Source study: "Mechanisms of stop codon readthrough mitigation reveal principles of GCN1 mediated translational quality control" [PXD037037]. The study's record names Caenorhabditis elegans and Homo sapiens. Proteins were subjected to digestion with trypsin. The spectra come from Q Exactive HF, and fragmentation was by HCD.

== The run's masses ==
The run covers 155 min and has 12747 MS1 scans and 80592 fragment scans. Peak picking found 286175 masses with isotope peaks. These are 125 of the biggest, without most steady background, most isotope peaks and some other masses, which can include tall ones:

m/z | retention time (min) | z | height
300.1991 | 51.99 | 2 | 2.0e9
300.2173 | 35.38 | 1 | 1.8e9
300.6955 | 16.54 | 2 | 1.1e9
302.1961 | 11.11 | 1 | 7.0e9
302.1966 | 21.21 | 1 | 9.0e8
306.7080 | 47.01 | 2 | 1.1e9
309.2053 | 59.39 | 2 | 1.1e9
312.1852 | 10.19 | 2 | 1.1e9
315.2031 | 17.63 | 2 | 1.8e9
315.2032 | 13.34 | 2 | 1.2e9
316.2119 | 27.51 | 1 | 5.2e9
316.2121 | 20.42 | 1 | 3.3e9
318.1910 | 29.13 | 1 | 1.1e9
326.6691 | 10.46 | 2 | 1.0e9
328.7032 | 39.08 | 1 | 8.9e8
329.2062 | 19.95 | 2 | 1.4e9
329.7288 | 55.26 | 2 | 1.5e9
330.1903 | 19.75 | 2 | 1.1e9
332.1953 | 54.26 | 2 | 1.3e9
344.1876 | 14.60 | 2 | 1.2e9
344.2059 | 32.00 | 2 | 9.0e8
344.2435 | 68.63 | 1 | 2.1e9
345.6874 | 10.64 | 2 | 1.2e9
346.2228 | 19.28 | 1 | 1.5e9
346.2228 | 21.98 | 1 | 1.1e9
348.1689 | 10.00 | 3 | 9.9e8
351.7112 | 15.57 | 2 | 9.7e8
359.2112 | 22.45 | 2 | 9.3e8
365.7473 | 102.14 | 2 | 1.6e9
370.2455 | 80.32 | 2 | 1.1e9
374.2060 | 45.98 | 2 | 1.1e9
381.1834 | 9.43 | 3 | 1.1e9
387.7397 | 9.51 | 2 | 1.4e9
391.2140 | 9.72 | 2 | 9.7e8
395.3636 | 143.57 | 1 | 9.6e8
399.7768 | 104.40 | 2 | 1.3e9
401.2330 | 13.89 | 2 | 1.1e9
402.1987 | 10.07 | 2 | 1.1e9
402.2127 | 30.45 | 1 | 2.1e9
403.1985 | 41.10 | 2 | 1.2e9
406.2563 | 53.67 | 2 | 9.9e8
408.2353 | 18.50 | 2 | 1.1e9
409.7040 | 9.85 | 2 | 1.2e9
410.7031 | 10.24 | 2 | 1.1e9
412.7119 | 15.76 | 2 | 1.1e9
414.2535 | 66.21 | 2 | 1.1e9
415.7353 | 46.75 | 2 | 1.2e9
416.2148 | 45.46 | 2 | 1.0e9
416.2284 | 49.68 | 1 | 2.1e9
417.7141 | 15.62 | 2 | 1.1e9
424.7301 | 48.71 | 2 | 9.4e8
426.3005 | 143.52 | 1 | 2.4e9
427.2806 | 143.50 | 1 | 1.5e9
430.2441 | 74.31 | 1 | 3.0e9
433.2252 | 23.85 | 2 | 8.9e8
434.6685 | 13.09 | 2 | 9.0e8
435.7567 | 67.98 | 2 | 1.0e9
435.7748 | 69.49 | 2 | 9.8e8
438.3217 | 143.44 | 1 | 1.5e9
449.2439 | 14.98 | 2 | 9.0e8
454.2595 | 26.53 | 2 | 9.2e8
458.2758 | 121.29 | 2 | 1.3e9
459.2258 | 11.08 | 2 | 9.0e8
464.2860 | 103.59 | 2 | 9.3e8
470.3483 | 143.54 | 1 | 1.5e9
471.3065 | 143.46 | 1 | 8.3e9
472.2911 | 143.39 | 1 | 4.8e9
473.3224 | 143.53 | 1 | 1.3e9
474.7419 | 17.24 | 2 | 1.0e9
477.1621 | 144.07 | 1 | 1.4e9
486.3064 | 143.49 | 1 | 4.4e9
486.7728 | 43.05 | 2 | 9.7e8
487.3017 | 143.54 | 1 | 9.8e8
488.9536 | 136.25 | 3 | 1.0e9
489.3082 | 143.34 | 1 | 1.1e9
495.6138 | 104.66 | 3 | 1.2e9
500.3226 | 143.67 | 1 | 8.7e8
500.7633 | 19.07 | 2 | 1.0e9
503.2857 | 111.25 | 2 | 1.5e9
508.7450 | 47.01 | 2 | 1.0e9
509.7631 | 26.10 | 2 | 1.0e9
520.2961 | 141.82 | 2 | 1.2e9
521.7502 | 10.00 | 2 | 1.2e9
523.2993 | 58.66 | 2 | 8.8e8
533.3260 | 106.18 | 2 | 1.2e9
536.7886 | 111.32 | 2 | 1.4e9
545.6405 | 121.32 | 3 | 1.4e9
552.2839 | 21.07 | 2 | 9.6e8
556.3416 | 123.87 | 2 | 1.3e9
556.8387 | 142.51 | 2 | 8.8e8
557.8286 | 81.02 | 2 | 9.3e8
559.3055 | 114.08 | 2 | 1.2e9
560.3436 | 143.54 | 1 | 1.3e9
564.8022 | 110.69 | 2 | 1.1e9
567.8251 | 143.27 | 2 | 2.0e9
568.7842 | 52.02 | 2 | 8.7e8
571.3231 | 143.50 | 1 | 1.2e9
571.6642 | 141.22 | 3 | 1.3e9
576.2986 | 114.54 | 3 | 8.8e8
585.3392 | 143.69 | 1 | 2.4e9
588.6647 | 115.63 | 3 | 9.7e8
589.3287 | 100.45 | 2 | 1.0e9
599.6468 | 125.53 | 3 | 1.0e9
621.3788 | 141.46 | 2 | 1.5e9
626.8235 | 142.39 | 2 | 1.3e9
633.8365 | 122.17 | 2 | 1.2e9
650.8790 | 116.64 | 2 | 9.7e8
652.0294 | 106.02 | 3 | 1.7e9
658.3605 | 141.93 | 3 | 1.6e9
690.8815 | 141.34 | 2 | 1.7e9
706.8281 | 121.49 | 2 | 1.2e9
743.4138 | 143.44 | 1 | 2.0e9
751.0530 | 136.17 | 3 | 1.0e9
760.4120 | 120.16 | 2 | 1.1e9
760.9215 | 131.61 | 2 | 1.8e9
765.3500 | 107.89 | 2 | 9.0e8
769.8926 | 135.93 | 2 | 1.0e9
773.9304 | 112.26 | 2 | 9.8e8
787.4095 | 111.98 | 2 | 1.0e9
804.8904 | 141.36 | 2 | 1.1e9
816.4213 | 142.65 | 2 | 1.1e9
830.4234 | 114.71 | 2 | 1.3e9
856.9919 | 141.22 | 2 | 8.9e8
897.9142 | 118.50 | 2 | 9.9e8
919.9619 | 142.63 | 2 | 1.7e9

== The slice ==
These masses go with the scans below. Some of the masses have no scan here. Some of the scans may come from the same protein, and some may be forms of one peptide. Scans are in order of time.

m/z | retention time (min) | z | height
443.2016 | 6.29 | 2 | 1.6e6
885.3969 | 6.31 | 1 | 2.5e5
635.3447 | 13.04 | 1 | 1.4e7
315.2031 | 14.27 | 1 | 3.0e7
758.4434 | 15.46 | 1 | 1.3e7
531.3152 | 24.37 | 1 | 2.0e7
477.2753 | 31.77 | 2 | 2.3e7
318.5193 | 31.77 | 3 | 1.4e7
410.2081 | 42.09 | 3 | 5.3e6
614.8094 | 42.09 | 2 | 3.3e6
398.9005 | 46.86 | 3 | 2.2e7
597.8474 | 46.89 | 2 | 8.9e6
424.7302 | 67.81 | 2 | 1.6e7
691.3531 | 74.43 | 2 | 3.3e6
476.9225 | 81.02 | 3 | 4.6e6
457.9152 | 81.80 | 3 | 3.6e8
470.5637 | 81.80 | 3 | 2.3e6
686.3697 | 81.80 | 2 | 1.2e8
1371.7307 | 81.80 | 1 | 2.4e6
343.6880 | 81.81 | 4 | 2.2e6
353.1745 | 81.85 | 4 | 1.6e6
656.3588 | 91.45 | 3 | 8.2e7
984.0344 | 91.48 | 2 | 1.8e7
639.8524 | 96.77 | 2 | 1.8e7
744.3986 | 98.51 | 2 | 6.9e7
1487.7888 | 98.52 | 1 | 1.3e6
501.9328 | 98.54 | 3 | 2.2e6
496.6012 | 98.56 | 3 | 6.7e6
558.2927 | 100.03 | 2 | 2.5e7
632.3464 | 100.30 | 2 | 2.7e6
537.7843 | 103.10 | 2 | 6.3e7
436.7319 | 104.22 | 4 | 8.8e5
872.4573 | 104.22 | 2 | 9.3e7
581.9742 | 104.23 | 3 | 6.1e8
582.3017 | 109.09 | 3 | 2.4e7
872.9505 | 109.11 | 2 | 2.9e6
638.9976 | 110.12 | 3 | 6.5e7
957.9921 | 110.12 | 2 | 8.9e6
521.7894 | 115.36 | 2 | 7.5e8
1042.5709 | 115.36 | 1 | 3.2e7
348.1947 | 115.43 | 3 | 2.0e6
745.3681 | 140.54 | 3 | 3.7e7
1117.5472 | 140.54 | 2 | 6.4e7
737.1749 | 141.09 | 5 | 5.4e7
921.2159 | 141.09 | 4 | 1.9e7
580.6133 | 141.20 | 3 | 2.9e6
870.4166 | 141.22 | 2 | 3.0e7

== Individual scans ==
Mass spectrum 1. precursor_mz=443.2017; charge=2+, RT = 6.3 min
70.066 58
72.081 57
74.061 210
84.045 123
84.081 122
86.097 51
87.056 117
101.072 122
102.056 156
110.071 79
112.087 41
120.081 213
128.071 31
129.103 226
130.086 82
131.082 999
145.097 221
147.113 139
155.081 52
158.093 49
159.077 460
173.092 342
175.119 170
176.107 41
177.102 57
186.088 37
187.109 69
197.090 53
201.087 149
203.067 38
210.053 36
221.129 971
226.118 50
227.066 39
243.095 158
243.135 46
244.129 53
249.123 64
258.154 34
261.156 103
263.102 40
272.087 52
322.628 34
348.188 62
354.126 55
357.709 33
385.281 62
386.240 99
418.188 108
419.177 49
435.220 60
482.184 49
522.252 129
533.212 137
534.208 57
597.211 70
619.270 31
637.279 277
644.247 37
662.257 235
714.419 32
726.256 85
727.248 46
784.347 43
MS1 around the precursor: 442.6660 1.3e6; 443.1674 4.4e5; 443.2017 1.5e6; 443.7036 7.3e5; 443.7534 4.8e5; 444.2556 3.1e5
Candidates, best first: {"TFDSSSNK": 0.99}
Protein: Probable voltage-dependent anion-selective channel (vdac-1, Q21752)
Ion assignments:
  147.113 y_1
  261.156 y_2
  348.188 y_3
  435.220 y_4
  522.252 y_5
  637.279 y_6
  784.347 y_7
  249.123 b_2
  129.103 y_1-H2O
  130.086 y_1-NH3
  244.129 y_2-NH3
  619.270 y_6-H2O
  74.061 a_1
  221.129 a_2
  84.081 K-NH3 immonium
  87.056 N immonium
  120.081 F immonium

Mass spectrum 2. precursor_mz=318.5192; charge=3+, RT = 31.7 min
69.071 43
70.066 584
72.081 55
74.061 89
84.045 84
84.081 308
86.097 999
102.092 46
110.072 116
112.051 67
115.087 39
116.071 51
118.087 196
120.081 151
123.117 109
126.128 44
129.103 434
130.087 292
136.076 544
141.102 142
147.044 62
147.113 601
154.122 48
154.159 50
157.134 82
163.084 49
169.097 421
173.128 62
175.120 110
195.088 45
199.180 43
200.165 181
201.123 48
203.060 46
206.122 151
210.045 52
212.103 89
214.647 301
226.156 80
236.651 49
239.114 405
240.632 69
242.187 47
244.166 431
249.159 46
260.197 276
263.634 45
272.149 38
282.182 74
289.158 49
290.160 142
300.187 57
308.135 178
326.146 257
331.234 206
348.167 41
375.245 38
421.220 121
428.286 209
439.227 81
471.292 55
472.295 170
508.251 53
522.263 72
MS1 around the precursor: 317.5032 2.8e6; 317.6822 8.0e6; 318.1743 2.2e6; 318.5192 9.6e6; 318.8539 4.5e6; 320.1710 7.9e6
Candidates, best first: {"THSLSPALK": 0.99}
Protein: Probable voltage-dependent anion-selective channel (vdac-1, Q21752)
Ion assignments:
  147.113 y_1
  74.061 y_1^2
  260.197 y_2
  331.234 y_3
  428.286 y_4
  214.647 y_4^2
  239.114 b_2
  326.146 b_3
  439.227 b_4
  263.634 b_5^2
  129.103 y_1-H2O
  130.087 y_1-NH3
  242.187 y_2-H2O
  249.159 y_5-H2O^2
  308.135 b_3-H2O
  421.220 b_4-H2O
  508.251 b_5-H2O
  141.102 int PA-CO
  169.097 int PA
  173.128 int SL-CO
  201.123 int SL
  282.182 int PAL
  70.066 P immonium
  84.081 K-NH3 immonium
  86.097 L/I immonium
  110.072 H immonium

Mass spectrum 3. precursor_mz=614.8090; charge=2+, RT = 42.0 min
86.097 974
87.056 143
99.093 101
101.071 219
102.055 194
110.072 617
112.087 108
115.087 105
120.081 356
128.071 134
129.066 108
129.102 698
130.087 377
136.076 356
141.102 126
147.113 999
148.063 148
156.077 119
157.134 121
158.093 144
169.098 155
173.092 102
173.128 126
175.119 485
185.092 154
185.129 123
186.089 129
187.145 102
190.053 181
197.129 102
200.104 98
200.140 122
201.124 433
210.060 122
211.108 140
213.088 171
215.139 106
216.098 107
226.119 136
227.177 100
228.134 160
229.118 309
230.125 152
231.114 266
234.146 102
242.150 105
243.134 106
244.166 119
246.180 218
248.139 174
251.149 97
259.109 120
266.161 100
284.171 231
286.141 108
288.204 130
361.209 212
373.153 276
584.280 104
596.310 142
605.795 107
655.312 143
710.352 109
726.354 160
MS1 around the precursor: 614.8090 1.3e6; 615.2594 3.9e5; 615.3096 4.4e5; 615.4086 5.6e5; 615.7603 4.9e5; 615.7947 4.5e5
Candidates, best first: {"QFNLAANDAHK": 0.99}
Protein: Probable voltage-dependent anion-selective channel (vdac-1, Q21752)
Ion assignments:
  147.113 y_1
  284.171 y_2
  584.280 y_5
  655.312 y_6
  726.354 y_7
  129.102 y_1-H2O
  130.087 y_1-NH3
  266.161 y_2-H2O
  259.109 b_2-NH3
  373.153 b_3-NH3
  101.071 a_1
  248.139 a_2
  86.097 L/I immonium
  87.056 N immonium
  110.072 H immonium
  120.081 F immonium

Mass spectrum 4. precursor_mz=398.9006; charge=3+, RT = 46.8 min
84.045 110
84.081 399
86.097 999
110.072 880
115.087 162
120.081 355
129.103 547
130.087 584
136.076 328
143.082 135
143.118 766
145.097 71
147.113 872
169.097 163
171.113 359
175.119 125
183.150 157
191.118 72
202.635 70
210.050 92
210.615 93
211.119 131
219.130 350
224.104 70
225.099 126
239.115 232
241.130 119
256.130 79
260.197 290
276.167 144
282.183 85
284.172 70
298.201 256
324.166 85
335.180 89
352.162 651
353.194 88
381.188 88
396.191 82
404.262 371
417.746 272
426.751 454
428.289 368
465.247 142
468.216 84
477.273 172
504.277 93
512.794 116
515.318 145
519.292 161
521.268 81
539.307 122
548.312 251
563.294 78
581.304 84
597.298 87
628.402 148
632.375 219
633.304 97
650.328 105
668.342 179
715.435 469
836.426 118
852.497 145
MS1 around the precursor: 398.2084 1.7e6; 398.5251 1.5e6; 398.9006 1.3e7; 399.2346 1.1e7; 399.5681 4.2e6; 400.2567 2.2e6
Relative to scan 2, this peptide measures about 241.14 Da heavier. Recurring here: that scan's y_1, y_2 and y_4.
Candidates, best first: {"VAATHSLSPALK": 0.99}
Protein: Probable voltage-dependent anion-selective channel (vdac-1, Q21752)
Ion assignments:
  147.113 y_1
  260.197 y_2
  428.289 y_4
  515.318 y_5
  628.402 y_6
  715.435 y_7
  852.497 y_8
  426.751 y_8^2
  477.273 y_9^2
  512.794 y_10^2
  548.312 y_11^2
  171.113 b_2
  129.103 y_1-H2O
  130.087 y_1-NH3
  417.746 y_8-H2O^2
  504.277 y_10-NH3^2
  539.307 y_11-H2O^2
  143.118 a_2
  115.087 int AA-CO
  143.082 int AA
  169.097 int PA
  211.119 int TH-CO
  225.099 int HS
  239.115 int TH
  256.130 int SPA
  282.183 int PAL
  381.188 int AATH
  84.081 K-NH3 immonium
  86.097 L/I immonium
  110.072 H immonium

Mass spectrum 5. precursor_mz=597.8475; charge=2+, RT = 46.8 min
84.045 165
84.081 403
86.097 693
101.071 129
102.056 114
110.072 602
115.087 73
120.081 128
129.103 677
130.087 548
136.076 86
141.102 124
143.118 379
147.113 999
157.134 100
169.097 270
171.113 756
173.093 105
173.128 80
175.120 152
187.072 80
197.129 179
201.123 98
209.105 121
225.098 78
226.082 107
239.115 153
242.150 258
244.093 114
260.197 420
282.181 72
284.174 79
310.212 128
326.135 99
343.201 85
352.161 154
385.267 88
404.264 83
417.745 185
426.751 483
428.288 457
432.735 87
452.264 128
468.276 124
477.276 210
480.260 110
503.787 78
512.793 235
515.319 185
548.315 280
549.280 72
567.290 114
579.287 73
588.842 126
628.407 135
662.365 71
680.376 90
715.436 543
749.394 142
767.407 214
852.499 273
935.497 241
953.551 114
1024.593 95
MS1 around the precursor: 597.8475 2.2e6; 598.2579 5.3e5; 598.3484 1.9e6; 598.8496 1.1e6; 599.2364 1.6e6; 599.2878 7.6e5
The same neutral mass as scan 4, in a different charge state and at about the same time. The peaks in common include scan 4's y_5, y_6, y_7, y_8, y_8^2, y_9^2, y_10^2 and y_11^2.
Candidates, best first: {"VAATHSLSPALK": 0.99}
Protein: Probable voltage-dependent anion-selective channel (vdac-1, Q21752)
Ion assignments:
  147.113 y_1
  260.197 y_2
  428.288 y_4
  515.319 y_5
  628.407 y_6
  715.436 y_7
  852.499 y_8
  426.751 y_8^2
  953.551 y_9
  477.276 y_9^2
  1024.593 y_10
  512.793 y_10^2
  548.315 y_11^2
  171.113 b_2
  242.150 b_3
  343.201 b_4
  480.260 b_5
  567.290 b_6
  680.376 b_7
  767.407 b_8
  432.735 b_9^2
  935.497 b_10
  129.103 y_1-H2O
  130.087 y_1-NH3
  417.745 y_8-H2O^2
  468.276 y_9-H2O^2
  503.787 y_10-H2O^2
  549.280 b_6-H2O
  662.365 b_7-H2O
  749.394 b_8-H2O
  143.118 a_2
  452.264 a_5
  588.842 precursor-H2O^2
  141.102 int PA-CO
  169.097 int PA
  173.093 int AT
  173.128 int SL-CO
  201.123 int SL
  225.098 int HS
  239.115 int TH
  282.181 int PAL
  84.081 K-NH3 immonium
  86.097 L/I immonium
  110.072 H immonium

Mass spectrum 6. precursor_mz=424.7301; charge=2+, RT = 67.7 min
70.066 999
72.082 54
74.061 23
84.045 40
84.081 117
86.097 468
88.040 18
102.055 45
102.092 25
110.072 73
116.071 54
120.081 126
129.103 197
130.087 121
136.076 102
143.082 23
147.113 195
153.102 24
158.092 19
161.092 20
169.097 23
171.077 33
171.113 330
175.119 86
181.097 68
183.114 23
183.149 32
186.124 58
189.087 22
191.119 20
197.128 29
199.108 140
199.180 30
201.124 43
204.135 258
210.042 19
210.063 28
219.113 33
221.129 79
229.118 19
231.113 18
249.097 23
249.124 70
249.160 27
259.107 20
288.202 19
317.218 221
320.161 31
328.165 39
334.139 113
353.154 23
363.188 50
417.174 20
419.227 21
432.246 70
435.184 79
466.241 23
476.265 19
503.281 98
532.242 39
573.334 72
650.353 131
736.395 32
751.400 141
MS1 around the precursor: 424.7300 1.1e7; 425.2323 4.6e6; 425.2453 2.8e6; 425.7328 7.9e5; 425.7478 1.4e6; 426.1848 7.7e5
Candidates, best first: {"PTFADLGK": 0.99}
Protein: Probable voltage-dependent anion-selective channel (vdac-1, Q21752)
Ion assignments:
  147.113 y_1
  204.135 y_2
  317.218 y_3
  432.246 y_4
  503.281 y_5
  650.353 y_6
  751.400 y_7
  199.108 b_2
  532.242 b_5
  129.103 y_1-H2O
  130.087 y_1-NH3
  186.124 y_2-H2O
  181.097 b_2-H2O
  328.165 b_3-H2O
  171.113 a_2
  191.119 int FA-CO
  201.124 int DL-CO
  219.113 int FA
  221.129 int TF-CO
  229.118 int DL
  231.113 int TF-H2O
  249.124 int TF
  320.161 int TFA
  334.139 int FAD
  70.066 P immonium
  74.061 T immonium
  84.081 K-NH3 immonium
  86.097 L/I immonium
  88.040 D immonium
  120.081 F immonium

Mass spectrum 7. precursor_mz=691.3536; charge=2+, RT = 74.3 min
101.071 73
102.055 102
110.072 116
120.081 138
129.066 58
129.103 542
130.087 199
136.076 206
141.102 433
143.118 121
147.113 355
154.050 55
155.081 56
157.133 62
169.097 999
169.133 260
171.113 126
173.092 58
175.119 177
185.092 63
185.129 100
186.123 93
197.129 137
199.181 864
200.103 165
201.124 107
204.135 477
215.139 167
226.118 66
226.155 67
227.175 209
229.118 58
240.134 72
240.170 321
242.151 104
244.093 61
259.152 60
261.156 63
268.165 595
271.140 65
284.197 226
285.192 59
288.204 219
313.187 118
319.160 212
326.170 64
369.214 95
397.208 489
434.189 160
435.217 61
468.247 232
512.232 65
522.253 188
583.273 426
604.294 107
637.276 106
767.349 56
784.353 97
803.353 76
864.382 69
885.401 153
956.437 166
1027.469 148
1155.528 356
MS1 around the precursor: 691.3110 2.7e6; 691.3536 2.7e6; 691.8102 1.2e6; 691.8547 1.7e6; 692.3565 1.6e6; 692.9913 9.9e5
Against scan 1, this peptide measures about 496.30 Da heavier. The peaks in common include that scan's y_1, y_2, y_4, y_5, y_6 and y_7.
Candidates, best first: {"LIGAAATFDSSSNK": 0.99}
Protein: Probable voltage-dependent anion-selective channel (vdac-1, Q21752)
Ion assignments:
  147.113 y_1
  261.156 y_2
  435.217 y_4
  522.253 y_5
  637.276 y_6
  784.353 y_7
  885.401 y_8
  956.437 y_9
  1027.469 y_10
  1155.528 y_12
  227.175 b_2
  284.197 b_3
  129.103 y_1-H2O
  130.087 y_1-NH3
  199.181 a_2
  200.103 int GAA
  242.151 int IGA
  271.140 int GAAA
  313.187 int IGAA
  120.081 F immonium

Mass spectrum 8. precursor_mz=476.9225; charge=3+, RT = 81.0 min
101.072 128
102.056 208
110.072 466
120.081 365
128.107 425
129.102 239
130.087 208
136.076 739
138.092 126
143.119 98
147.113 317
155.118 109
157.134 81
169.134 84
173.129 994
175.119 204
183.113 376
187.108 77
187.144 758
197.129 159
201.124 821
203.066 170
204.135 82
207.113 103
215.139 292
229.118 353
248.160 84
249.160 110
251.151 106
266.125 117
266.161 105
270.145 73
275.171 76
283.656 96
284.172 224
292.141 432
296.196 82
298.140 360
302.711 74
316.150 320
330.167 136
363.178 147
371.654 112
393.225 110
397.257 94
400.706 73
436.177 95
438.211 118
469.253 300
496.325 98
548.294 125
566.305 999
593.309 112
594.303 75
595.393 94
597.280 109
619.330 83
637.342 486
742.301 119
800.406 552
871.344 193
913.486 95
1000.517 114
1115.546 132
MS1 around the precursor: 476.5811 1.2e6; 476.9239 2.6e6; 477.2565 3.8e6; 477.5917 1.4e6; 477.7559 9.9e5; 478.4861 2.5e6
Candidates, best first: {"VTLDSLYAPH[Carbamidomethyl]AGK": 0.90}
Protein: Probable voltage-dependent anion-selective channel (vdac-1, Q21752)
Ion assignments:
  147.113 y_1
  204.135 y_2
  275.171 y_3
  138.092 y_3^2
  469.253 y_4
  566.305 y_5
  283.656 y_5^2
  637.342 y_6
  800.406 y_7
  400.706 y_7^2
  913.486 y_8
  1000.517 y_9
  1115.546 y_10
  201.124 b_2
  129.102 y_1-H2O
  130.087 y_1-NH3
  187.108 y_2-NH3
  183.113 b_2-H2O
  296.196 b_3-H2O
  173.129 a_2
  187.144 int TL-CO
  197.129 int TL-H2O
  203.066 int DS
  215.139 int TL
  229.118 int LD
  266.125 int H[Carbamidomethyl]A
  292.141 int PH[Carbamidomethyl]
  298.140 int LDS-H2O
  316.150 int LDS
  330.167 int TLD
  363.178 int APH[Carbamidomethyl]
  110.072 H immonium
  136.076 Y immonium

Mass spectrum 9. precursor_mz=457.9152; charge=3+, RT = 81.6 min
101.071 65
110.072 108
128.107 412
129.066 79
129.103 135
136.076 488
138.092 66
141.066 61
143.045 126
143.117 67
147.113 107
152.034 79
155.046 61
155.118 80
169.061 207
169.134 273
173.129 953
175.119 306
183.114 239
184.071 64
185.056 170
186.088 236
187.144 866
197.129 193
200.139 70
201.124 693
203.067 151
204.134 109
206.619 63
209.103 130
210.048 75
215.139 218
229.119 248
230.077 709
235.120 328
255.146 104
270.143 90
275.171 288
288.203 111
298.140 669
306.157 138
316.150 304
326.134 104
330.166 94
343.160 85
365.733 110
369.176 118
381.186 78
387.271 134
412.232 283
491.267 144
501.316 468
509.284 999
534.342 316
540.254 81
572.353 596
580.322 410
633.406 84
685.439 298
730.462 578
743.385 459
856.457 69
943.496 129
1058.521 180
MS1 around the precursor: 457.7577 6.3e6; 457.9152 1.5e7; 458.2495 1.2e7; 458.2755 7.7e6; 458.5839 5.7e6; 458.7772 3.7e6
Relative to scan 8, the neutral mass is about 57.02 Da lighter. Shared peaks include scan 8's b_2, y_1, y_2, y_3 and y_3^2. Moved by the same mass, divided by the ion's charge: scan 8's y_4 to 412.232, y_5 to 509.284, y_5^2 to 255.146, y_6 to 580.322, y_7 to 743.385.
Candidates, best first: {"VTLDSLYAPHAGK": 0.99}
Protein: Probable voltage-dependent anion-selective channel (vdac-1, Q21752)
Ion assignments:
  147.113 y_1
  204.134 y_2
  275.171 y_3
  138.092 y_3^2
  412.232 y_4
  206.619 y_4^2
  509.284 y_5
  255.146 y_5^2
  580.322 y_6
  743.385 y_7
  943.496 y_9
  1058.521 y_10
  201.124 b_2
  129.103 y_1-H2O
  183.114 b_2-H2O
  173.129 a_2
  298.140 int LDS-H2O
  306.157 int APH
  316.150 int LDS
  330.166 int TLD
  110.072 H immonium
  136.076 Y immonium

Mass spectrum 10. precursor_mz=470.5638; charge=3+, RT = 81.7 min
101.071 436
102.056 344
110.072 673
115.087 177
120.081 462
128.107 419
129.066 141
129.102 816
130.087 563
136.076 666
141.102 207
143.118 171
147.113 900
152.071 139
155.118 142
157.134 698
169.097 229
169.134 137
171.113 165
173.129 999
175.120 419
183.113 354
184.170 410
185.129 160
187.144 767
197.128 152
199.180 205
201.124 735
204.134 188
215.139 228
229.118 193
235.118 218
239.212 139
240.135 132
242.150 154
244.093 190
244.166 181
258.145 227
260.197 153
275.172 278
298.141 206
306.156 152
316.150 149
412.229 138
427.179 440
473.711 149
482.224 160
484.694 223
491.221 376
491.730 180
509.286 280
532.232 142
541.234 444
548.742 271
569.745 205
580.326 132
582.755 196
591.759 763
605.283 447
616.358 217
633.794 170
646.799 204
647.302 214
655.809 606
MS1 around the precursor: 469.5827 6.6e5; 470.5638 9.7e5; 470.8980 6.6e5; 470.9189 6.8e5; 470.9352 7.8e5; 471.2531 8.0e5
Compared with scan 8, the neutral mass is about 19.08 Da lighter. Recurring here: scan 8's b_2, y_1, y_2 and y_3.
Candidates, best first: {"VTLDSLYAPHAGK + a calcium ion in place of two protons (+37.947 Da) (site open)": 0.90}
Protein: Probable voltage-dependent anion-selective channel (vdac-1, Q21752)
Ion assignments:
  147.113 y_1
  204.134 y_2
  275.172 y_3
  412.229 y_4
  509.286 y_5
  580.326 y_6
  548.742 y_10^2
  605.283 y_11^2
  655.809 y_12^2
  201.124 b_2
  129.102 y_1-H2O
  130.087 y_1-NH3
  258.145 y_3-NH3
  646.799 y_12-H2O^2
  183.113 b_2-H2O
  173.129 a_2
  306.156 int APH
  110.072 H immonium
  136.076 Y immonium
  647.302 y_12-H2O^2 13C

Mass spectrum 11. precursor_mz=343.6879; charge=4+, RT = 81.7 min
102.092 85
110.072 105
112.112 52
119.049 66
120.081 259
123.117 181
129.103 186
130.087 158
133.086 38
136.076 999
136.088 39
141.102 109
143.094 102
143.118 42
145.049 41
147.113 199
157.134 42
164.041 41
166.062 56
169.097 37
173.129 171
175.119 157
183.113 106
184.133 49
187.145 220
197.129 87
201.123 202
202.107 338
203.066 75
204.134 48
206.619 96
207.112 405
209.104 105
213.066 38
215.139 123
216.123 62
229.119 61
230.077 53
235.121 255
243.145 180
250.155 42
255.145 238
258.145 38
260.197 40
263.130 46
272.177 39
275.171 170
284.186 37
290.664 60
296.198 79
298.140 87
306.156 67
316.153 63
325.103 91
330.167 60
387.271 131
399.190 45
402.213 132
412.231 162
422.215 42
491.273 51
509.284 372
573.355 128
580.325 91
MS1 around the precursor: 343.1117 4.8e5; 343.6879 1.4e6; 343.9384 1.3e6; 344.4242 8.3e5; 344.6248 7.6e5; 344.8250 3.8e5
The same neutral mass as scan 9, at another charge and at about the same time. Recurring here: that scan's y_1, y_2, y_3, y_4, y_4^2, y_5, y_5^2 and y_6.
Candidates, best first: {"VTLDSLYAPHAGK": 0.99}
Protein: Probable voltage-dependent anion-selective channel (vdac-1, Q21752)
Ion assignments:
  147.113 y_1
  204.134 y_2
  275.171 y_3
  412.231 y_4
  206.619 y_4^2
  509.284 y_5
  255.145 y_5^2
  580.325 y_6
  290.664 y_6^2
  201.123 b_2
  129.103 y_1-H2O
  130.087 y_1-NH3
  258.145 y_3-NH3
  183.113 b_2-H2O
  296.198 b_3-H2O
  173.129 a_2
  141.102 int AP-CO
  169.097 int AP
  187.145 int TL-CO
  197.129 int TL-H2O
  203.066 int DS
  209.104 int HA
  215.139 int TL
  229.119 int LD
  235.121 int PH
  298.140 int LDS-H2O
  306.156 int APH
  316.153 int LDS
  330.167 int TLD
  110.072 H immonium
  136.076 Y immonium

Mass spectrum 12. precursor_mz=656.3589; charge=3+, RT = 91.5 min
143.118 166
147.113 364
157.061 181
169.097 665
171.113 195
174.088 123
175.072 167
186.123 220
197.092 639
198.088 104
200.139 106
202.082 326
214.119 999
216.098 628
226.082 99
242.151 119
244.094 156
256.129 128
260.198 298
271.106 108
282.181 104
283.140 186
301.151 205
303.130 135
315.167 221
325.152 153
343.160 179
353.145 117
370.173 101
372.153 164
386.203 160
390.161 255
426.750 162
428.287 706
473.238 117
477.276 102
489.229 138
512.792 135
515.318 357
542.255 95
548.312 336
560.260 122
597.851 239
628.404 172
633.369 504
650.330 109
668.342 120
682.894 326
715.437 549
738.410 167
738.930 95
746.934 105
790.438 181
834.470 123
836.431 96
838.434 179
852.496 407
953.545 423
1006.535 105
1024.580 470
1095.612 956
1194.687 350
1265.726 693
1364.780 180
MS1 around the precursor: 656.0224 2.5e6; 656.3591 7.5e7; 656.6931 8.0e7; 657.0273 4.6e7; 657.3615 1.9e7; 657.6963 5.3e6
Compared with scan 5, the neutral mass is about 772.37 Da heavier. Shared peaks include that scan's y_7, y_8, y_8^2, y_9, y_9^2, y_10, y_10^2 and y_11^2.
Candidates, best first: {"VNSSSQVAVAATHSLSPALK": 0.99}
Protein: Probable voltage-dependent anion-selective channel (vdac-1, Q21752)
Ion assignments:
  147.113 y_1
  260.198 y_2
  428.287 y_4
  515.318 y_5
  628.404 y_6
  715.437 y_7
  852.496 y_8
  426.750 y_8^2
  953.545 y_9
  477.276 y_9^2
  1024.580 y_10
  512.792 y_10^2
  1095.612 y_11
  548.312 y_11^2
  1194.687 y_12
  597.851 y_12^2
  1265.726 y_13
  633.369 y_13^2
  1364.780 y_14
  682.894 y_14^2
  746.934 y_15^2
  790.438 y_16^2
  214.119 b_2
  301.151 b_3
  738.410 y_15-NH3^2
  197.092 b_2-NH3
  283.140 b_3-H2O
  370.173 b_4-H2O
  186.123 a_2
  143.118 int VA-CO
  157.061 int SS-H2O
  169.097 int PA
  171.113 int VA
  174.088 int NS-CO
  175.072 int SS
  198.088 int SQ-H2O
  202.082 int NS
  216.098 int SQ
  242.151 int AVA
  256.129 int SPA
  282.181 int PAL
  303.130 int SSQ
  315.167 int SQV
  386.203 int SQVA
  390.161 int SSSQ

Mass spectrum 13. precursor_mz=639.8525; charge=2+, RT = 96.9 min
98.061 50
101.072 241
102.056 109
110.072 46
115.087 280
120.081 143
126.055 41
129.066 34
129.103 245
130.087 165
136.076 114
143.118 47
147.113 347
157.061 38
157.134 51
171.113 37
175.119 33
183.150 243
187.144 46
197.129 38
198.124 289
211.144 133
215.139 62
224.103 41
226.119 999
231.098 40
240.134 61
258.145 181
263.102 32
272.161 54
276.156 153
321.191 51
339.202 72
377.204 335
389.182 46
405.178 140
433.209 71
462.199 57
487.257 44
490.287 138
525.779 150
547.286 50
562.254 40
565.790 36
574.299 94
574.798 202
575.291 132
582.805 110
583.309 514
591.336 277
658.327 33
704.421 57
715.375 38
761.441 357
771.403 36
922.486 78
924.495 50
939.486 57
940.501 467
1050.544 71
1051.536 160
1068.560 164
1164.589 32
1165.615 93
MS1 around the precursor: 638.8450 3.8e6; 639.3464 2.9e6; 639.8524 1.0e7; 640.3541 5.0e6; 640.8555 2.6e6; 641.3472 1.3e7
Candidates, best first: none found

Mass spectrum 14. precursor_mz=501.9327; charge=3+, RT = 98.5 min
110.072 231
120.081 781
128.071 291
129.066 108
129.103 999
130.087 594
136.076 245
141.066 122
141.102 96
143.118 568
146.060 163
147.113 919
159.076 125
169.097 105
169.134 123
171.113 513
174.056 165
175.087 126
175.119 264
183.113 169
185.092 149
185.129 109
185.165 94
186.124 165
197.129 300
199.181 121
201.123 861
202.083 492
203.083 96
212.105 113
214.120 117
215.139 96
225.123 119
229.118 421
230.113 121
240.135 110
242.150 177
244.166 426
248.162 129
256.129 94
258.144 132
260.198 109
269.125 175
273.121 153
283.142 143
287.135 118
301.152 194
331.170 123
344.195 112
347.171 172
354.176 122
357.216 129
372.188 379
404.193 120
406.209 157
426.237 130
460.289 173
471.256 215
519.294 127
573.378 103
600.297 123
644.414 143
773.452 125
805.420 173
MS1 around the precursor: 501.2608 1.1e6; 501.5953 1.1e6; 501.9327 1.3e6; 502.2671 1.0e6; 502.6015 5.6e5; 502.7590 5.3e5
Candidates, best first: {"VASNVEVGTQLGW[Oxidation]K": 0.75}
Protein: Probable voltage-dependent anion-selective channel (vdac-1, Q21752), if the peptide is right
Ion assignments:
  147.113 y_1
  406.209 y_3
  519.294 y_4
  805.420 y_7
  171.113 b_2
  258.144 b_3
  372.188 b_4
  471.256 b_5
  600.297 b_6
  129.103 y_1-H2O
  130.087 y_1-NH3
  240.135 b_3-H2O
  354.176 b_4-H2O
  143.118 a_2
  344.195 a_4
  269.125 int GTQ-H2O
  273.121 int ASN
  283.142 int SNV-H2O
  287.135 int GTQ
  301.152 int SNV

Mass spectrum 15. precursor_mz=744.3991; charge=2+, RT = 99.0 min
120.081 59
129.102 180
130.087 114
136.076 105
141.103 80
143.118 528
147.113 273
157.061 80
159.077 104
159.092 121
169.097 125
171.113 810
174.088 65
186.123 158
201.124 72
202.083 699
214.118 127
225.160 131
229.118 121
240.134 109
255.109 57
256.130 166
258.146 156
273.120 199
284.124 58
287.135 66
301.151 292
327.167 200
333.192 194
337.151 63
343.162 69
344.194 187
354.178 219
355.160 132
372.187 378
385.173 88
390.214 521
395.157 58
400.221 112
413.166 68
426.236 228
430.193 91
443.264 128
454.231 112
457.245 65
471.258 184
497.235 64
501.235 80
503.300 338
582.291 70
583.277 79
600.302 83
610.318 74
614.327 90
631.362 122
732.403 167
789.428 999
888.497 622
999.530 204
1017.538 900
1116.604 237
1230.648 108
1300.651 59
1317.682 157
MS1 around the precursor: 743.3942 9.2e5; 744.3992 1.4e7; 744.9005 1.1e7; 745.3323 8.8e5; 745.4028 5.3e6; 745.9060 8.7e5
Candidates, best first: {"VASNVEVGTQLGWK": 0.99}
Protein: Probable voltage-dependent anion-selective channel (vdac-1, Q21752)
Ion assignments:
  147.113 y_1
  333.192 y_2
  390.214 y_3
  503.300 y_4
  631.362 y_5
  732.403 y_6
  789.428 y_7
  888.497 y_8
  1017.538 y_9
  1116.604 y_10
  1230.648 y_11
  1317.682 y_12
  171.113 b_2
  258.146 b_3
  372.187 b_4
  471.258 b_5
  600.302 b_6
  129.102 y_1-H2O
  130.087 y_1-NH3
  614.327 y_5-NH3
  999.530 y_9-H2O
  1300.651 y_12-NH3
  240.134 b_3-H2O
  354.178 b_4-H2O
  355.160 b_4-NH3
  454.231 b_5-NH3
  582.291 b_6-H2O
  583.277 b_6-NH3
  143.118 a_2
  344.194 a_4
  443.264 a_5
  159.077 int AS
  174.088 int SN-CO
  186.123 int NV-CO
  201.124 int VE-CO
  202.083 int SN
  214.118 int NV
  229.118 int VE
  255.109 int ASN-H2O
  273.120 int ASN
  287.135 int GTQ
  301.151 int SNV
  343.162 int NVE
  400.221 int GTQL
  430.193 int SNVE
  159.092 W immonium

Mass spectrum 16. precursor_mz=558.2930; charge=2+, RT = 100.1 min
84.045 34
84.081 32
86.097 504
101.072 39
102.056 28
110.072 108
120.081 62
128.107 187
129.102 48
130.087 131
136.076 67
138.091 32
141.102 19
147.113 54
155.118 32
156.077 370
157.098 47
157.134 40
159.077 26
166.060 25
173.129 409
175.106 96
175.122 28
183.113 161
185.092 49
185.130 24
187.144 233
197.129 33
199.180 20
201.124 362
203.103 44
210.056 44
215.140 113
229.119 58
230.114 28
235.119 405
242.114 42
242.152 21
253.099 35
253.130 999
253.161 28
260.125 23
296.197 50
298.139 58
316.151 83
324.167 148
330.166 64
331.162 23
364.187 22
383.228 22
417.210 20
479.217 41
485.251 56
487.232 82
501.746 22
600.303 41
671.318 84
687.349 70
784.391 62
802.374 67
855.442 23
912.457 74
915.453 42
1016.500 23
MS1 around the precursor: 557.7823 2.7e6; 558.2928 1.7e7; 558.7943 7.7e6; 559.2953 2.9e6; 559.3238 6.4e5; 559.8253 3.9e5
Against scan 11, the neutral mass is about 256.15 Da lighter. Shared peaks include that scan's b_2. Shifted by that mass: that scan's y_4 to 156.077 (y_1 here), y_5 to 253.130 (y_2 here), y_6 to 324.167 (y_3 here).
Candidates, best first: {"VTLDSLYAPH": 0.99}
Protein: Probable voltage-dependent anion-selective channel (vdac-1, Q21752)
Ion assignments:
  156.077 y_1
  253.130 y_2
  324.167 y_3
  487.232 y_4
  687.349 y_6
  802.374 y_7
  915.453 y_8
  1016.500 y_9
  201.124 b_2
  235.119 y_2-H2O
  183.113 b_2-H2O
  296.197 b_3-H2O
  173.129 a_2
  187.144 int TL-CO
  197.129 int TL-H2O
  215.140 int TL
  229.119 int LD
  298.139 int LDS-H2O
  316.151 int LDS
  330.166 int TLD
  364.187 int SLY
  479.217 int DSLY
  86.097 L/I immonium
  110.072 H immonium
  136.076 Y immonium

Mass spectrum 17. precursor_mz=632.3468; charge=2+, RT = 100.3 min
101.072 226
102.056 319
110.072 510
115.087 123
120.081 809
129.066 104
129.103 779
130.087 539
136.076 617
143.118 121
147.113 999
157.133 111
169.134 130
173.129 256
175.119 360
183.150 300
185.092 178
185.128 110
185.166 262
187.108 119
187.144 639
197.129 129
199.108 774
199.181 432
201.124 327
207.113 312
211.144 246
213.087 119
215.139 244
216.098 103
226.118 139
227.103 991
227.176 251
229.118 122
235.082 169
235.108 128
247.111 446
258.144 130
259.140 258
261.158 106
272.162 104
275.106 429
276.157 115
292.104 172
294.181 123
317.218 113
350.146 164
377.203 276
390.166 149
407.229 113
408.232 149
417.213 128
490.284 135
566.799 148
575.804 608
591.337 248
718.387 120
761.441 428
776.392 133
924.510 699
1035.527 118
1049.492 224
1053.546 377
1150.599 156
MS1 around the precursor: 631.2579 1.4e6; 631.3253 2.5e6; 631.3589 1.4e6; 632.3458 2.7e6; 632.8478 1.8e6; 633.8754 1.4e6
Candidates, best first: {"IPQ[Deamidated]YGITLTEK": 0.99}
Protein: Probable voltage-dependent anion-selective channel (vdac-1, Q21752)
Ion assignments:
  147.113 y_1
  276.157 y_2
  377.203 y_3
  490.284 y_4
  591.337 y_5
  761.441 y_7
  924.510 y_8
  1053.546 y_9
  1150.599 y_10
  575.804 y_10^2
  211.144 b_2
  129.103 y_1-H2O
  130.087 y_1-NH3
  258.144 y_2-H2O
  1035.527 y_9-H2O
  566.799 y_10-H2O^2
  183.150 a_2
  272.162 int GIT
  390.166 int PQ[Deamidated]Y
  102.056 E immonium
  136.076 Y immonium

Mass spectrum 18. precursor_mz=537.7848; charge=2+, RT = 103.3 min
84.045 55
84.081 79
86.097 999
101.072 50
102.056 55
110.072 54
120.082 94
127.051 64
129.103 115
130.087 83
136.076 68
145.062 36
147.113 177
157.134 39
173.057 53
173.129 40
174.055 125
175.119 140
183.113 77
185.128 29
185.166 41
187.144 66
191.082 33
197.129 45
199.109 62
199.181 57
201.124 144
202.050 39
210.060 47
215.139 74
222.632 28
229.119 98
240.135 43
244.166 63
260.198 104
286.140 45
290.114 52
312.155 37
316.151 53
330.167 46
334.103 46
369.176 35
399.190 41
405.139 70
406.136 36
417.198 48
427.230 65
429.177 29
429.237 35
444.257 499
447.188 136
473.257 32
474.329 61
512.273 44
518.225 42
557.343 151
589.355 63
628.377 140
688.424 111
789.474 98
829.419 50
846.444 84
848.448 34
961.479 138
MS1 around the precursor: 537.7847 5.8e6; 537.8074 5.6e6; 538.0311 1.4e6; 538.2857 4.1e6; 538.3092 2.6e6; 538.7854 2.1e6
Candidates, best first: {"LDW[Dioxidation]ALPTAR": 0.90}
Protein: Probable voltage-dependent anion-selective channel (vdac-1, Q21752)
Ion assignments:
  175.119 y_1
  444.257 y_4
  222.632 y_4^2
  557.343 y_5
  628.377 y_6
  846.444 y_7
  961.479 y_8
  229.119 b_2
  447.188 b_3
  518.225 b_4
  829.419 b_7
  427.230 y_4-NH3
  429.177 b_3-H2O
  201.124 a_2
  157.134 int AL-CO
  185.128 int AL
  199.109 int PT
  290.114 int W[Dioxidation]A
  334.103 int DW[Dioxidation]
  405.139 int DW[Dioxidation]A
  86.097 L/I immonium

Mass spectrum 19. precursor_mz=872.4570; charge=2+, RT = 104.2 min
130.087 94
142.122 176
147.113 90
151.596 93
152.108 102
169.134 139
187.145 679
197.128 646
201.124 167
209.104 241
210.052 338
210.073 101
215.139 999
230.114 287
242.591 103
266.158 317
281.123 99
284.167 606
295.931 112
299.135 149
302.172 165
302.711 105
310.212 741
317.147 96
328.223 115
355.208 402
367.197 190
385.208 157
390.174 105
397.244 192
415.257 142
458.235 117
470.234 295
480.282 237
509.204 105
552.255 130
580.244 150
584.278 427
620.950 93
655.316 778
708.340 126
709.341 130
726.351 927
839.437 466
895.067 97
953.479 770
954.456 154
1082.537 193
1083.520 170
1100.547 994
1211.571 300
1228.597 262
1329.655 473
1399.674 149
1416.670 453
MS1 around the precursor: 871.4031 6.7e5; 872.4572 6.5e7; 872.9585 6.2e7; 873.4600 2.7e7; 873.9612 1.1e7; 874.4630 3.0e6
Relative to scan 3, this peptide measures about 515.30 Da heavier. The peaks in common include scan 3's y_1, y_5, y_6 and y_7.
Candidates, best first: {"LTLSTQFNLAANDAHK": 0.99}
Protein: Probable voltage-dependent anion-selective channel (vdac-1, Q21752)
Ion assignments:
  147.113 y_1
  355.208 y_3
  470.234 y_4
  584.278 y_5
  655.316 y_6
  726.351 y_7
  839.437 y_8
  953.479 y_9
  1100.547 y_10
  1228.597 y_11
  1329.655 y_12
  215.139 b_2
  328.223 b_3
  415.257 b_4
  130.087 y_1-NH3
  266.158 y_2-H2O
  708.340 y_7-H2O
  1082.537 y_10-H2O
  1083.520 y_10-NH3
  1211.571 y_11-NH3
  197.128 b_2-H2O
  310.212 b_3-H2O
  397.244 b_4-H2O
  187.145 a_2
  201.124 int LS
  209.104 int AH
  230.114 int TQ
  299.135 int STQ-H2O
  302.172 int TLS
  317.147 int STQ
  390.174 int QFN

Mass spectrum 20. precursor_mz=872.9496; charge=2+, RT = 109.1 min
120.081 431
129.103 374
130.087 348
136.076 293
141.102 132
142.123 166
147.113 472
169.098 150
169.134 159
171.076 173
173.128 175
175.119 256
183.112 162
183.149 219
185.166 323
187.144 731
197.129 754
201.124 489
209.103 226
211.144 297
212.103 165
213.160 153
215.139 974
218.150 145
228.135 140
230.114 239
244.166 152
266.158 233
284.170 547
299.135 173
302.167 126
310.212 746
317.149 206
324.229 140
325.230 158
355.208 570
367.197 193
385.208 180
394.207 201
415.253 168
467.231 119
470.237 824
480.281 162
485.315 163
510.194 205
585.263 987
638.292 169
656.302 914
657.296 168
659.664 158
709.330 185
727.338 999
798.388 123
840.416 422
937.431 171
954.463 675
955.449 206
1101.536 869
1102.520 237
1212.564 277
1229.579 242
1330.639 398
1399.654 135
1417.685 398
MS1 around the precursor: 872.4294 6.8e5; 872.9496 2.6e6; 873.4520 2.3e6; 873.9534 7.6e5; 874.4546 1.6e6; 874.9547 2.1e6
Compared with scan 19, the neutral mass is about 0.99 Da heavier. Shared peaks include that scan's b_2, b_4, y_1, y_3 and y_4. Moved by the same mass: scan 19's y_5 to 585.263, y_6 to 656.302, y_7 to 727.338, y_8 to 840.416, y_9 to 954.463.
Candidates, best first: {"LTLSTQFNLAAN[Deamidated]DAHK": 0.99}
Protein: Probable voltage-dependent anion-selective channel (vdac-1, Q21752)
Ion assignments:
  147.113 y_1
  284.170 y_2
  355.208 y_3
  470.237 y_4
  585.263 y_5
  656.302 y_6
  727.338 y_7
  840.416 y_8
  954.463 y_9
  1101.536 y_10
  1229.579 y_11
  1330.639 y_12
  1417.685 y_13
  709.330 y_13^2
  215.139 b_2
  415.253 b_4
  129.103 y_1-H2O
  130.087 y_1-NH3
  638.292 y_6-H2O
  937.431 y_9-NH3
  1212.564 y_11-NH3
  1399.654 y_13-H2O
  197.129 b_2-H2O
  310.212 b_3-H2O
  187.144 a_2
  173.128 int LS-CO
  183.112 int LS-H2O
  201.124 int LS
  209.103 int AH
  212.103 int TQ-H2O
  228.135 int NL
  230.114 int TQ
  120.081 F immonium

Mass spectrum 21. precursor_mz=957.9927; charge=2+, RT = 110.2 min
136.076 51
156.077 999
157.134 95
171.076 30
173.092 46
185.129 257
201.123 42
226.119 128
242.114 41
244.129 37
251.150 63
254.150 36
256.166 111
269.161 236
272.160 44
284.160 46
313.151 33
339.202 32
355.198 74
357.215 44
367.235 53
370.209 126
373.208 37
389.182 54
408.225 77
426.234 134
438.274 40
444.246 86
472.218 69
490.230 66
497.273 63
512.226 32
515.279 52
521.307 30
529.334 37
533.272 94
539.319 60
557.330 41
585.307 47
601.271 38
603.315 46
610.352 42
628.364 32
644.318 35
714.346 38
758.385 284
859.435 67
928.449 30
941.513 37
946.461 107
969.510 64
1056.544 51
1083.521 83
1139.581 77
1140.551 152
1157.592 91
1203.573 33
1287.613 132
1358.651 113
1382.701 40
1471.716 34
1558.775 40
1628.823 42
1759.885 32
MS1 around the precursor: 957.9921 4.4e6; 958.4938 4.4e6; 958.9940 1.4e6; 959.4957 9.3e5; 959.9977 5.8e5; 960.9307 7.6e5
Candidates, best first: {"LAATSLAFGHSTPQYTLH": 0.99}
Protein: Probable voltage-dependent anion-selective channel (vdac-1, Q21752)
Ion assignments:
  156.077 y_1
  269.161 y_2
  370.209 y_3
  533.272 y_4
  758.385 y_6
  859.435 y_7
  946.461 y_8
  1083.521 y_9
  1140.551 y_10
  1287.613 y_11
  644.318 y_11^2
  1358.651 y_12
  1471.716 y_13
  1558.775 y_14
  185.129 b_2
  256.166 b_3
  357.215 b_4
  444.246 b_5
  557.330 b_6
  628.364 b_7
  969.510 b_10
  1056.544 b_11
  1157.592 b_12
  1382.701 b_14
  1759.885 b_17
  251.150 y_2-H2O
  928.449 y_8-H2O
  339.202 b_4-H2O
  426.234 b_5-H2O
  539.319 b_6-H2O
  610.352 b_7-H2O
  1139.581 b_12-H2O
  1628.823 b_16-H2O
  157.134 a_2
  529.334 a_6
  173.092 int AT
  201.123 int SL
  226.119 int PQ
  244.129 int AAT
  254.150 int SLA-H2O
  272.160 int SLA
  373.208 int ATSL
  389.182 int PQY
  490.230 int TPQY
  603.315 int PQYTL
  136.076 Y immonium

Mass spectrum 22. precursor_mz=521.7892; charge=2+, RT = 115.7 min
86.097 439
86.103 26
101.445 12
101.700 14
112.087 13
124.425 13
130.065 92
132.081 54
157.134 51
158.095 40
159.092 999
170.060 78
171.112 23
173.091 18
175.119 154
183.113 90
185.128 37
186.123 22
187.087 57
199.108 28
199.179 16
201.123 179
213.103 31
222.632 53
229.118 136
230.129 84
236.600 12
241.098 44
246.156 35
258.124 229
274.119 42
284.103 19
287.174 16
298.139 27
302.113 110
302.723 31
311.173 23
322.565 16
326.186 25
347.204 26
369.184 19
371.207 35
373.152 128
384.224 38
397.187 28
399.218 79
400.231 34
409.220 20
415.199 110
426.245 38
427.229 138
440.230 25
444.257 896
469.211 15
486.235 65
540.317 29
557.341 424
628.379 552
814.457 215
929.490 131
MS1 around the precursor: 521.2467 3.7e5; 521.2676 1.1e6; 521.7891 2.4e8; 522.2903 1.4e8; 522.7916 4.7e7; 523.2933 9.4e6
Against scan 18, this peptide measures about 31.99 Da lighter. The peaks in common include scan 18's b_2, y_1, y_4, y_4^2, y_5 and y_6. Shifted by that mass: that scan's b_3 to 415.199, b_4 to 486.235, y_7 to 814.457, y_8 to 929.490.
Candidates, best first: {"LDWALPTAR": 0.99}
Protein: Probable voltage-dependent anion-selective channel (vdac-1, Q21752)
Ion assignments:
  175.119 y_1
  246.156 y_2
  347.204 y_3
  444.257 y_4
  222.632 y_4^2
  557.341 y_5
  628.379 y_6
  814.457 y_7
  929.490 y_8
  229.118 b_2
  415.199 b_3
  486.235 b_4
  158.095 y_1-NH3
  426.245 y_4-H2O
  427.229 y_4-NH3
  540.317 y_5-NH3
  399.218 y_7-NH3^2
  397.187 b_3-H2O
  201.123 a_2
  157.134 int AL-CO
  171.112 int PT-CO
  173.091 int TA
  185.128 int AL
  199.108 int PT
  230.129 int WA-CO
  258.124 int WA
  274.119 int DW-CO
  302.113 int DW
  371.207 int WAL
  373.152 int DWA
  86.097 L/I immonium
  112.087 R-NH3 immonium
  159.092 W immonium

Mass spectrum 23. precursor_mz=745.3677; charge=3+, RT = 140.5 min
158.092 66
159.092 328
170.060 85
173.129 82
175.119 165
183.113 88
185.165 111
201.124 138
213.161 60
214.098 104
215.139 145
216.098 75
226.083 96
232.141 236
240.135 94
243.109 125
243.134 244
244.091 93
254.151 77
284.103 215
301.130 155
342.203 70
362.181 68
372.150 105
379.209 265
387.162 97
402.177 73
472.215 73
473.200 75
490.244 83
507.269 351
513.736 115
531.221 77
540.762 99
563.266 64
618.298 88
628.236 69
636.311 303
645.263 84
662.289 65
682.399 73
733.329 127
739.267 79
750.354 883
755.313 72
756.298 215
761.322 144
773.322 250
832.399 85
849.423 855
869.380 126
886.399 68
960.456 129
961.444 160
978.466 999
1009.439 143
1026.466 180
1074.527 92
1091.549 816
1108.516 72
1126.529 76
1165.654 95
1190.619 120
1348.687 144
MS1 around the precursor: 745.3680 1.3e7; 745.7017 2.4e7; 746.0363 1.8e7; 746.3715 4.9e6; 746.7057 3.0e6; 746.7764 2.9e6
Candidates, best first: {"WNTENQLGTVIEVNEQFGR": 0.99}
Protein: Probable voltage-dependent anion-selective channel (vdac-1, Q21752)
Ion assignments:
  175.119 y_1
  232.141 y_2
  379.209 y_3
  507.269 y_4
  636.311 y_5
  750.354 y_6
  849.423 y_7
  978.466 y_8
  1091.549 y_9
  1190.619 y_10
  1348.687 y_12
  301.130 b_2
  402.177 b_3
  531.221 b_4
  645.263 b_5
  773.322 b_6
  886.399 b_7
  158.092 y_1-NH3
  362.181 y_3-NH3
  490.244 y_4-NH3
  618.298 y_5-H2O
  733.329 y_6-NH3
  832.399 y_7-NH3
  960.456 y_8-H2O
  961.444 y_8-NH3
  1074.527 y_9-NH3
  284.103 b_2-NH3
  628.236 b_5-NH3
  755.313 b_6-H2O
  756.298 b_6-NH3
  869.380 b_7-NH3
  1026.466 b_9-H2O
  173.129 int TV-CO
  183.113 int TV-H2O
  185.165 int VI-CO
  201.124 int TV
  213.161 int VI
  215.139 int IE-CO
  216.098 int NT
  226.083 int EN-H2O
  243.109 int NQ
  243.134 int IE
  244.091 int EN
  342.203 int VIE
  372.150 int ENQ
  473.200 int TENQ
  159.092 W immonium

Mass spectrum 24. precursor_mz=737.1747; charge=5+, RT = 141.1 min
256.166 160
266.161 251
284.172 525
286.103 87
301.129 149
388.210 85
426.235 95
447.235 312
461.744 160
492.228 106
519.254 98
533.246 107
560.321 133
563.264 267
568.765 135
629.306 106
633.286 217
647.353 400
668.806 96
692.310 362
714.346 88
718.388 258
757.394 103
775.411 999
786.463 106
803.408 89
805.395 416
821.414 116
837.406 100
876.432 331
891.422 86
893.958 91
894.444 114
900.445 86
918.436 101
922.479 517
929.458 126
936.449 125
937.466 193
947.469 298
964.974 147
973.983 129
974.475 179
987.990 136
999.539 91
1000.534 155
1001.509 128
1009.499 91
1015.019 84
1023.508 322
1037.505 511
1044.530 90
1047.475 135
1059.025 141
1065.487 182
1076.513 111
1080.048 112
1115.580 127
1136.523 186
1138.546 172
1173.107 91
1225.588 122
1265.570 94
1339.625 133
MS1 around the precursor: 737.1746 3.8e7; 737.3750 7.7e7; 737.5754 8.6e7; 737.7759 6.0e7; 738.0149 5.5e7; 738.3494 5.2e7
Candidates, best first: {"LAATSLAFGHSTPQYTLHSFVINSTDFGASLYHK": 0.90}
Protein: Probable voltage-dependent anion-selective channel (vdac-1, Q21752)
Ion assignments:
  284.172 y_2
  447.235 y_3
  560.321 y_4
  647.353 y_5
  718.388 y_6
  775.411 y_7
  388.210 y_7^2
  922.479 y_8
  461.744 y_8^2
  1037.505 y_9
  519.254 y_9^2
  1138.546 y_10
  1225.588 y_11
  1339.625 y_12
  256.166 b_3
  1115.580 b_21^2
  266.161 y_2-H2O
  757.394 y_7-H2O
  426.235 b_5-H2O
  301.129 int YH
Likely co-fragmented peptide: EELQHALDEAEAALEAEESK, 3+, precursor 738.02. Ions: y_4 492.228, y_5 563.264, y_6 692.310, y_7 805.395, b_7 821.414, y_8 876.432, b_8 936.449, y_9 947.469, b_9 1065.487, y_10 1076.513, b_10 1136.523, b_11 1265.570

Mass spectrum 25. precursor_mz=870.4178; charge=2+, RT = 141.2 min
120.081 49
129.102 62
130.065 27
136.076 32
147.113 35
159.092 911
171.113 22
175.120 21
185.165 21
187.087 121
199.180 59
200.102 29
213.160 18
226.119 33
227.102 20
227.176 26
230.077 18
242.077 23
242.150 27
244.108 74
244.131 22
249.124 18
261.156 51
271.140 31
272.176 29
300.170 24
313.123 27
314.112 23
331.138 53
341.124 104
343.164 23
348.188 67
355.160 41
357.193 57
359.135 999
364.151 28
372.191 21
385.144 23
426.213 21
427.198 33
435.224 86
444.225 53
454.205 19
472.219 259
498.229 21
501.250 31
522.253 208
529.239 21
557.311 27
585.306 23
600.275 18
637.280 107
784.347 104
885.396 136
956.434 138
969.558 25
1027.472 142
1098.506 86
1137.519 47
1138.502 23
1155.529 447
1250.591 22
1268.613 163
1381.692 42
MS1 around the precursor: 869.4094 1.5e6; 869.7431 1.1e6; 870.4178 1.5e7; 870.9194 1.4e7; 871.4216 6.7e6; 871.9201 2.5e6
Compared with scan 7, this peptide measures about 358.13 Da heavier. Recurring here: scan 7's y_4, y_5, y_6, y_7, y_8, y_9, y_10 and y_12. Moved by the same mass: that scan's b_2 to 585.306 (b_5 here).
Candidates, best first: {"DGWLIGAAATFDSSSNK": 0.99}
Protein: Probable voltage-dependent anion-selective channel (vdac-1, Q21752)
Ion assignments:
  147.113 y_1
  261.156 y_2
  348.188 y_3
  435.224 y_4
  522.253 y_5
  637.280 y_6
  784.347 y_7
  885.396 y_8
  956.434 y_9
  1027.472 y_10
  1098.506 y_11
  1155.529 y_12
  1268.613 y_13
  1381.692 y_14
  359.135 b_3
  472.219 b_4
  585.306 b_5
  129.102 y_1-H2O
  244.131 y_2-NH3
  1137.519 y_12-H2O
  1138.502 y_12-NH3
  341.124 b_3-H2O
  454.205 b_4-H2O
  331.138 a_3
  444.225 a_4
  557.311 a_5
  171.113 int IG
  199.180 int LI-CO
  200.102 int GAA
  227.176 int LI
  242.150 int IGA
  244.108 int GW
  249.124 int TF
  271.140 int GAAA
  272.176 int WL-CO
  300.170 int WL
  357.193 int GWL
  364.151 int TFD
  120.081 F immonium
  159.092 W immonium

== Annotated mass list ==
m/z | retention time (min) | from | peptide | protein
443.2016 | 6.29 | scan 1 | TFDSSSNK | vdac-1
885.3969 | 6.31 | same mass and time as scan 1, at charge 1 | TFDSSSNK | vdac-1
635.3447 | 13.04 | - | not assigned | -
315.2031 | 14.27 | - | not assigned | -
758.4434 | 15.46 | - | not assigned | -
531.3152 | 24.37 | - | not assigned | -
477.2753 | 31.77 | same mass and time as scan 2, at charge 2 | THSLSPALK | vdac-1
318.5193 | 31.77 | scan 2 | THSLSPALK | vdac-1
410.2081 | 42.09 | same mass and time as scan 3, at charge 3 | QFNLAANDAHK | vdac-1
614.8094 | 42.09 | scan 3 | QFNLAANDAHK | vdac-1
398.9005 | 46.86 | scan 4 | VAATHSLSPALK | vdac-1
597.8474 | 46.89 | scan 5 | VAATHSLSPALK | vdac-1
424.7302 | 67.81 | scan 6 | PTFADLGK | vdac-1
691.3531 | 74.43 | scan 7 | LIGAAATFDSSSNK | vdac-1
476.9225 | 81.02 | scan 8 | VTLDSLYAPH[Carbamidomethyl]AGK | vdac-1
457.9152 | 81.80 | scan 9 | VTLDSLYAPHAGK | vdac-1
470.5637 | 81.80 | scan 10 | VTLDSLYAPHAGK + a calcium ion in place of two protons (+37.947 Da) (site open) | vdac-1
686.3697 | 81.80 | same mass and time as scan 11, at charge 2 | VTLDSLYAPHAGK | vdac-1
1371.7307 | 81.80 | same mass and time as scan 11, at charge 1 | VTLDSLYAPHAGK | vdac-1
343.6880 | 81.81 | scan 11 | VTLDSLYAPHAGK | vdac-1
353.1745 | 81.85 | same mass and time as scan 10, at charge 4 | VTLDSLYAPHAGK and a calcium ion in place of two protons (+37.947 Da), position not fixed by the fragments | vdac-1
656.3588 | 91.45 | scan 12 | VNSSSQVAVAATHSLSPALK | vdac-1
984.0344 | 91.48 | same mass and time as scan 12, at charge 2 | VNSSSQVAVAATHSLSPALK | vdac-1
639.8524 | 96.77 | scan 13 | not assigned | -
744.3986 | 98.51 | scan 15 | VASNVEVGTQLGWK | vdac-1
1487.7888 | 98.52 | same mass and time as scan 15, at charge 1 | VASNVEVGTQLGWK | vdac-1
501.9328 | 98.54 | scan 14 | VASNVEVGTQLGW[Oxidation]K (uncertain) | vdac-1, if the peptide is right
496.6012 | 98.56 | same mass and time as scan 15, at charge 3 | VASNVEVGTQLGWK | vdac-1
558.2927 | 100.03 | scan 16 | VTLDSLYAPH | vdac-1
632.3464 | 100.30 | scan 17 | IPQ[Deamidated]YGITLTEK | vdac-1
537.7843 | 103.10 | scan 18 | LDW[Dioxidation]ALPTAR | vdac-1
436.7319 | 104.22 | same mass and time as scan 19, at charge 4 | LTLSTQFNLAANDAHK | vdac-1
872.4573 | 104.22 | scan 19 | LTLSTQFNLAANDAHK | vdac-1
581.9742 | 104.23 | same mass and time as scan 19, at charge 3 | LTLSTQFNLAANDAHK | vdac-1
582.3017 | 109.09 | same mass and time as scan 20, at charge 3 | LTLSTQFNLAAN[Deamidated]DAHK | vdac-1
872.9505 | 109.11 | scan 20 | LTLSTQFNLAAN[Deamidated]DAHK | vdac-1
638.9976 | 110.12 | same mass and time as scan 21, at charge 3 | LAATSLAFGHSTPQYTLH | vdac-1
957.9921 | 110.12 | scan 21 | LAATSLAFGHSTPQYTLH | vdac-1
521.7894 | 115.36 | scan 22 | LDWALPTAR | vdac-1
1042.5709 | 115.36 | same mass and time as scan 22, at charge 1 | LDWALPTAR | vdac-1
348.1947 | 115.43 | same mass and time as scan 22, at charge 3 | LDWALPTAR | vdac-1
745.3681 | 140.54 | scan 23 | WNTENQLGTVIEVNEQFGR | vdac-1
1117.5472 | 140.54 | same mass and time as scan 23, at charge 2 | WNTENQLGTVIEVNEQFGR | vdac-1
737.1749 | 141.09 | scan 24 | LAATSLAFGHSTPQYTLHSFVINSTDFGASLYHK | vdac-1
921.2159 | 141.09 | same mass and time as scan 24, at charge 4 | LAATSLAFGHSTPQYTLHSFVINSTDFGASLYHK | vdac-1
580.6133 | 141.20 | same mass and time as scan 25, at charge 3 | DGWLIGAAATFDSSSNK | vdac-1
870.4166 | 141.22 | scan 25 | DGWLIGAAATFDSSSNK | vdac-1

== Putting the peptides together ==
- Scans 1, 2, 3, 4, 5, 6, 7, 8, 9, 10, 11, 12, 15, 16, 17, 18, 19, 20, 21, 22, 23, 24 and 25: 17 peptides of Probable voltage-dependent anion-selective channel (vdac-1, Q21752). These scans cover residues 4-11, 65-94, 98-110, 117-125, 147-211 and 237-272 of its 283 residues. Scan 14 may belong here too.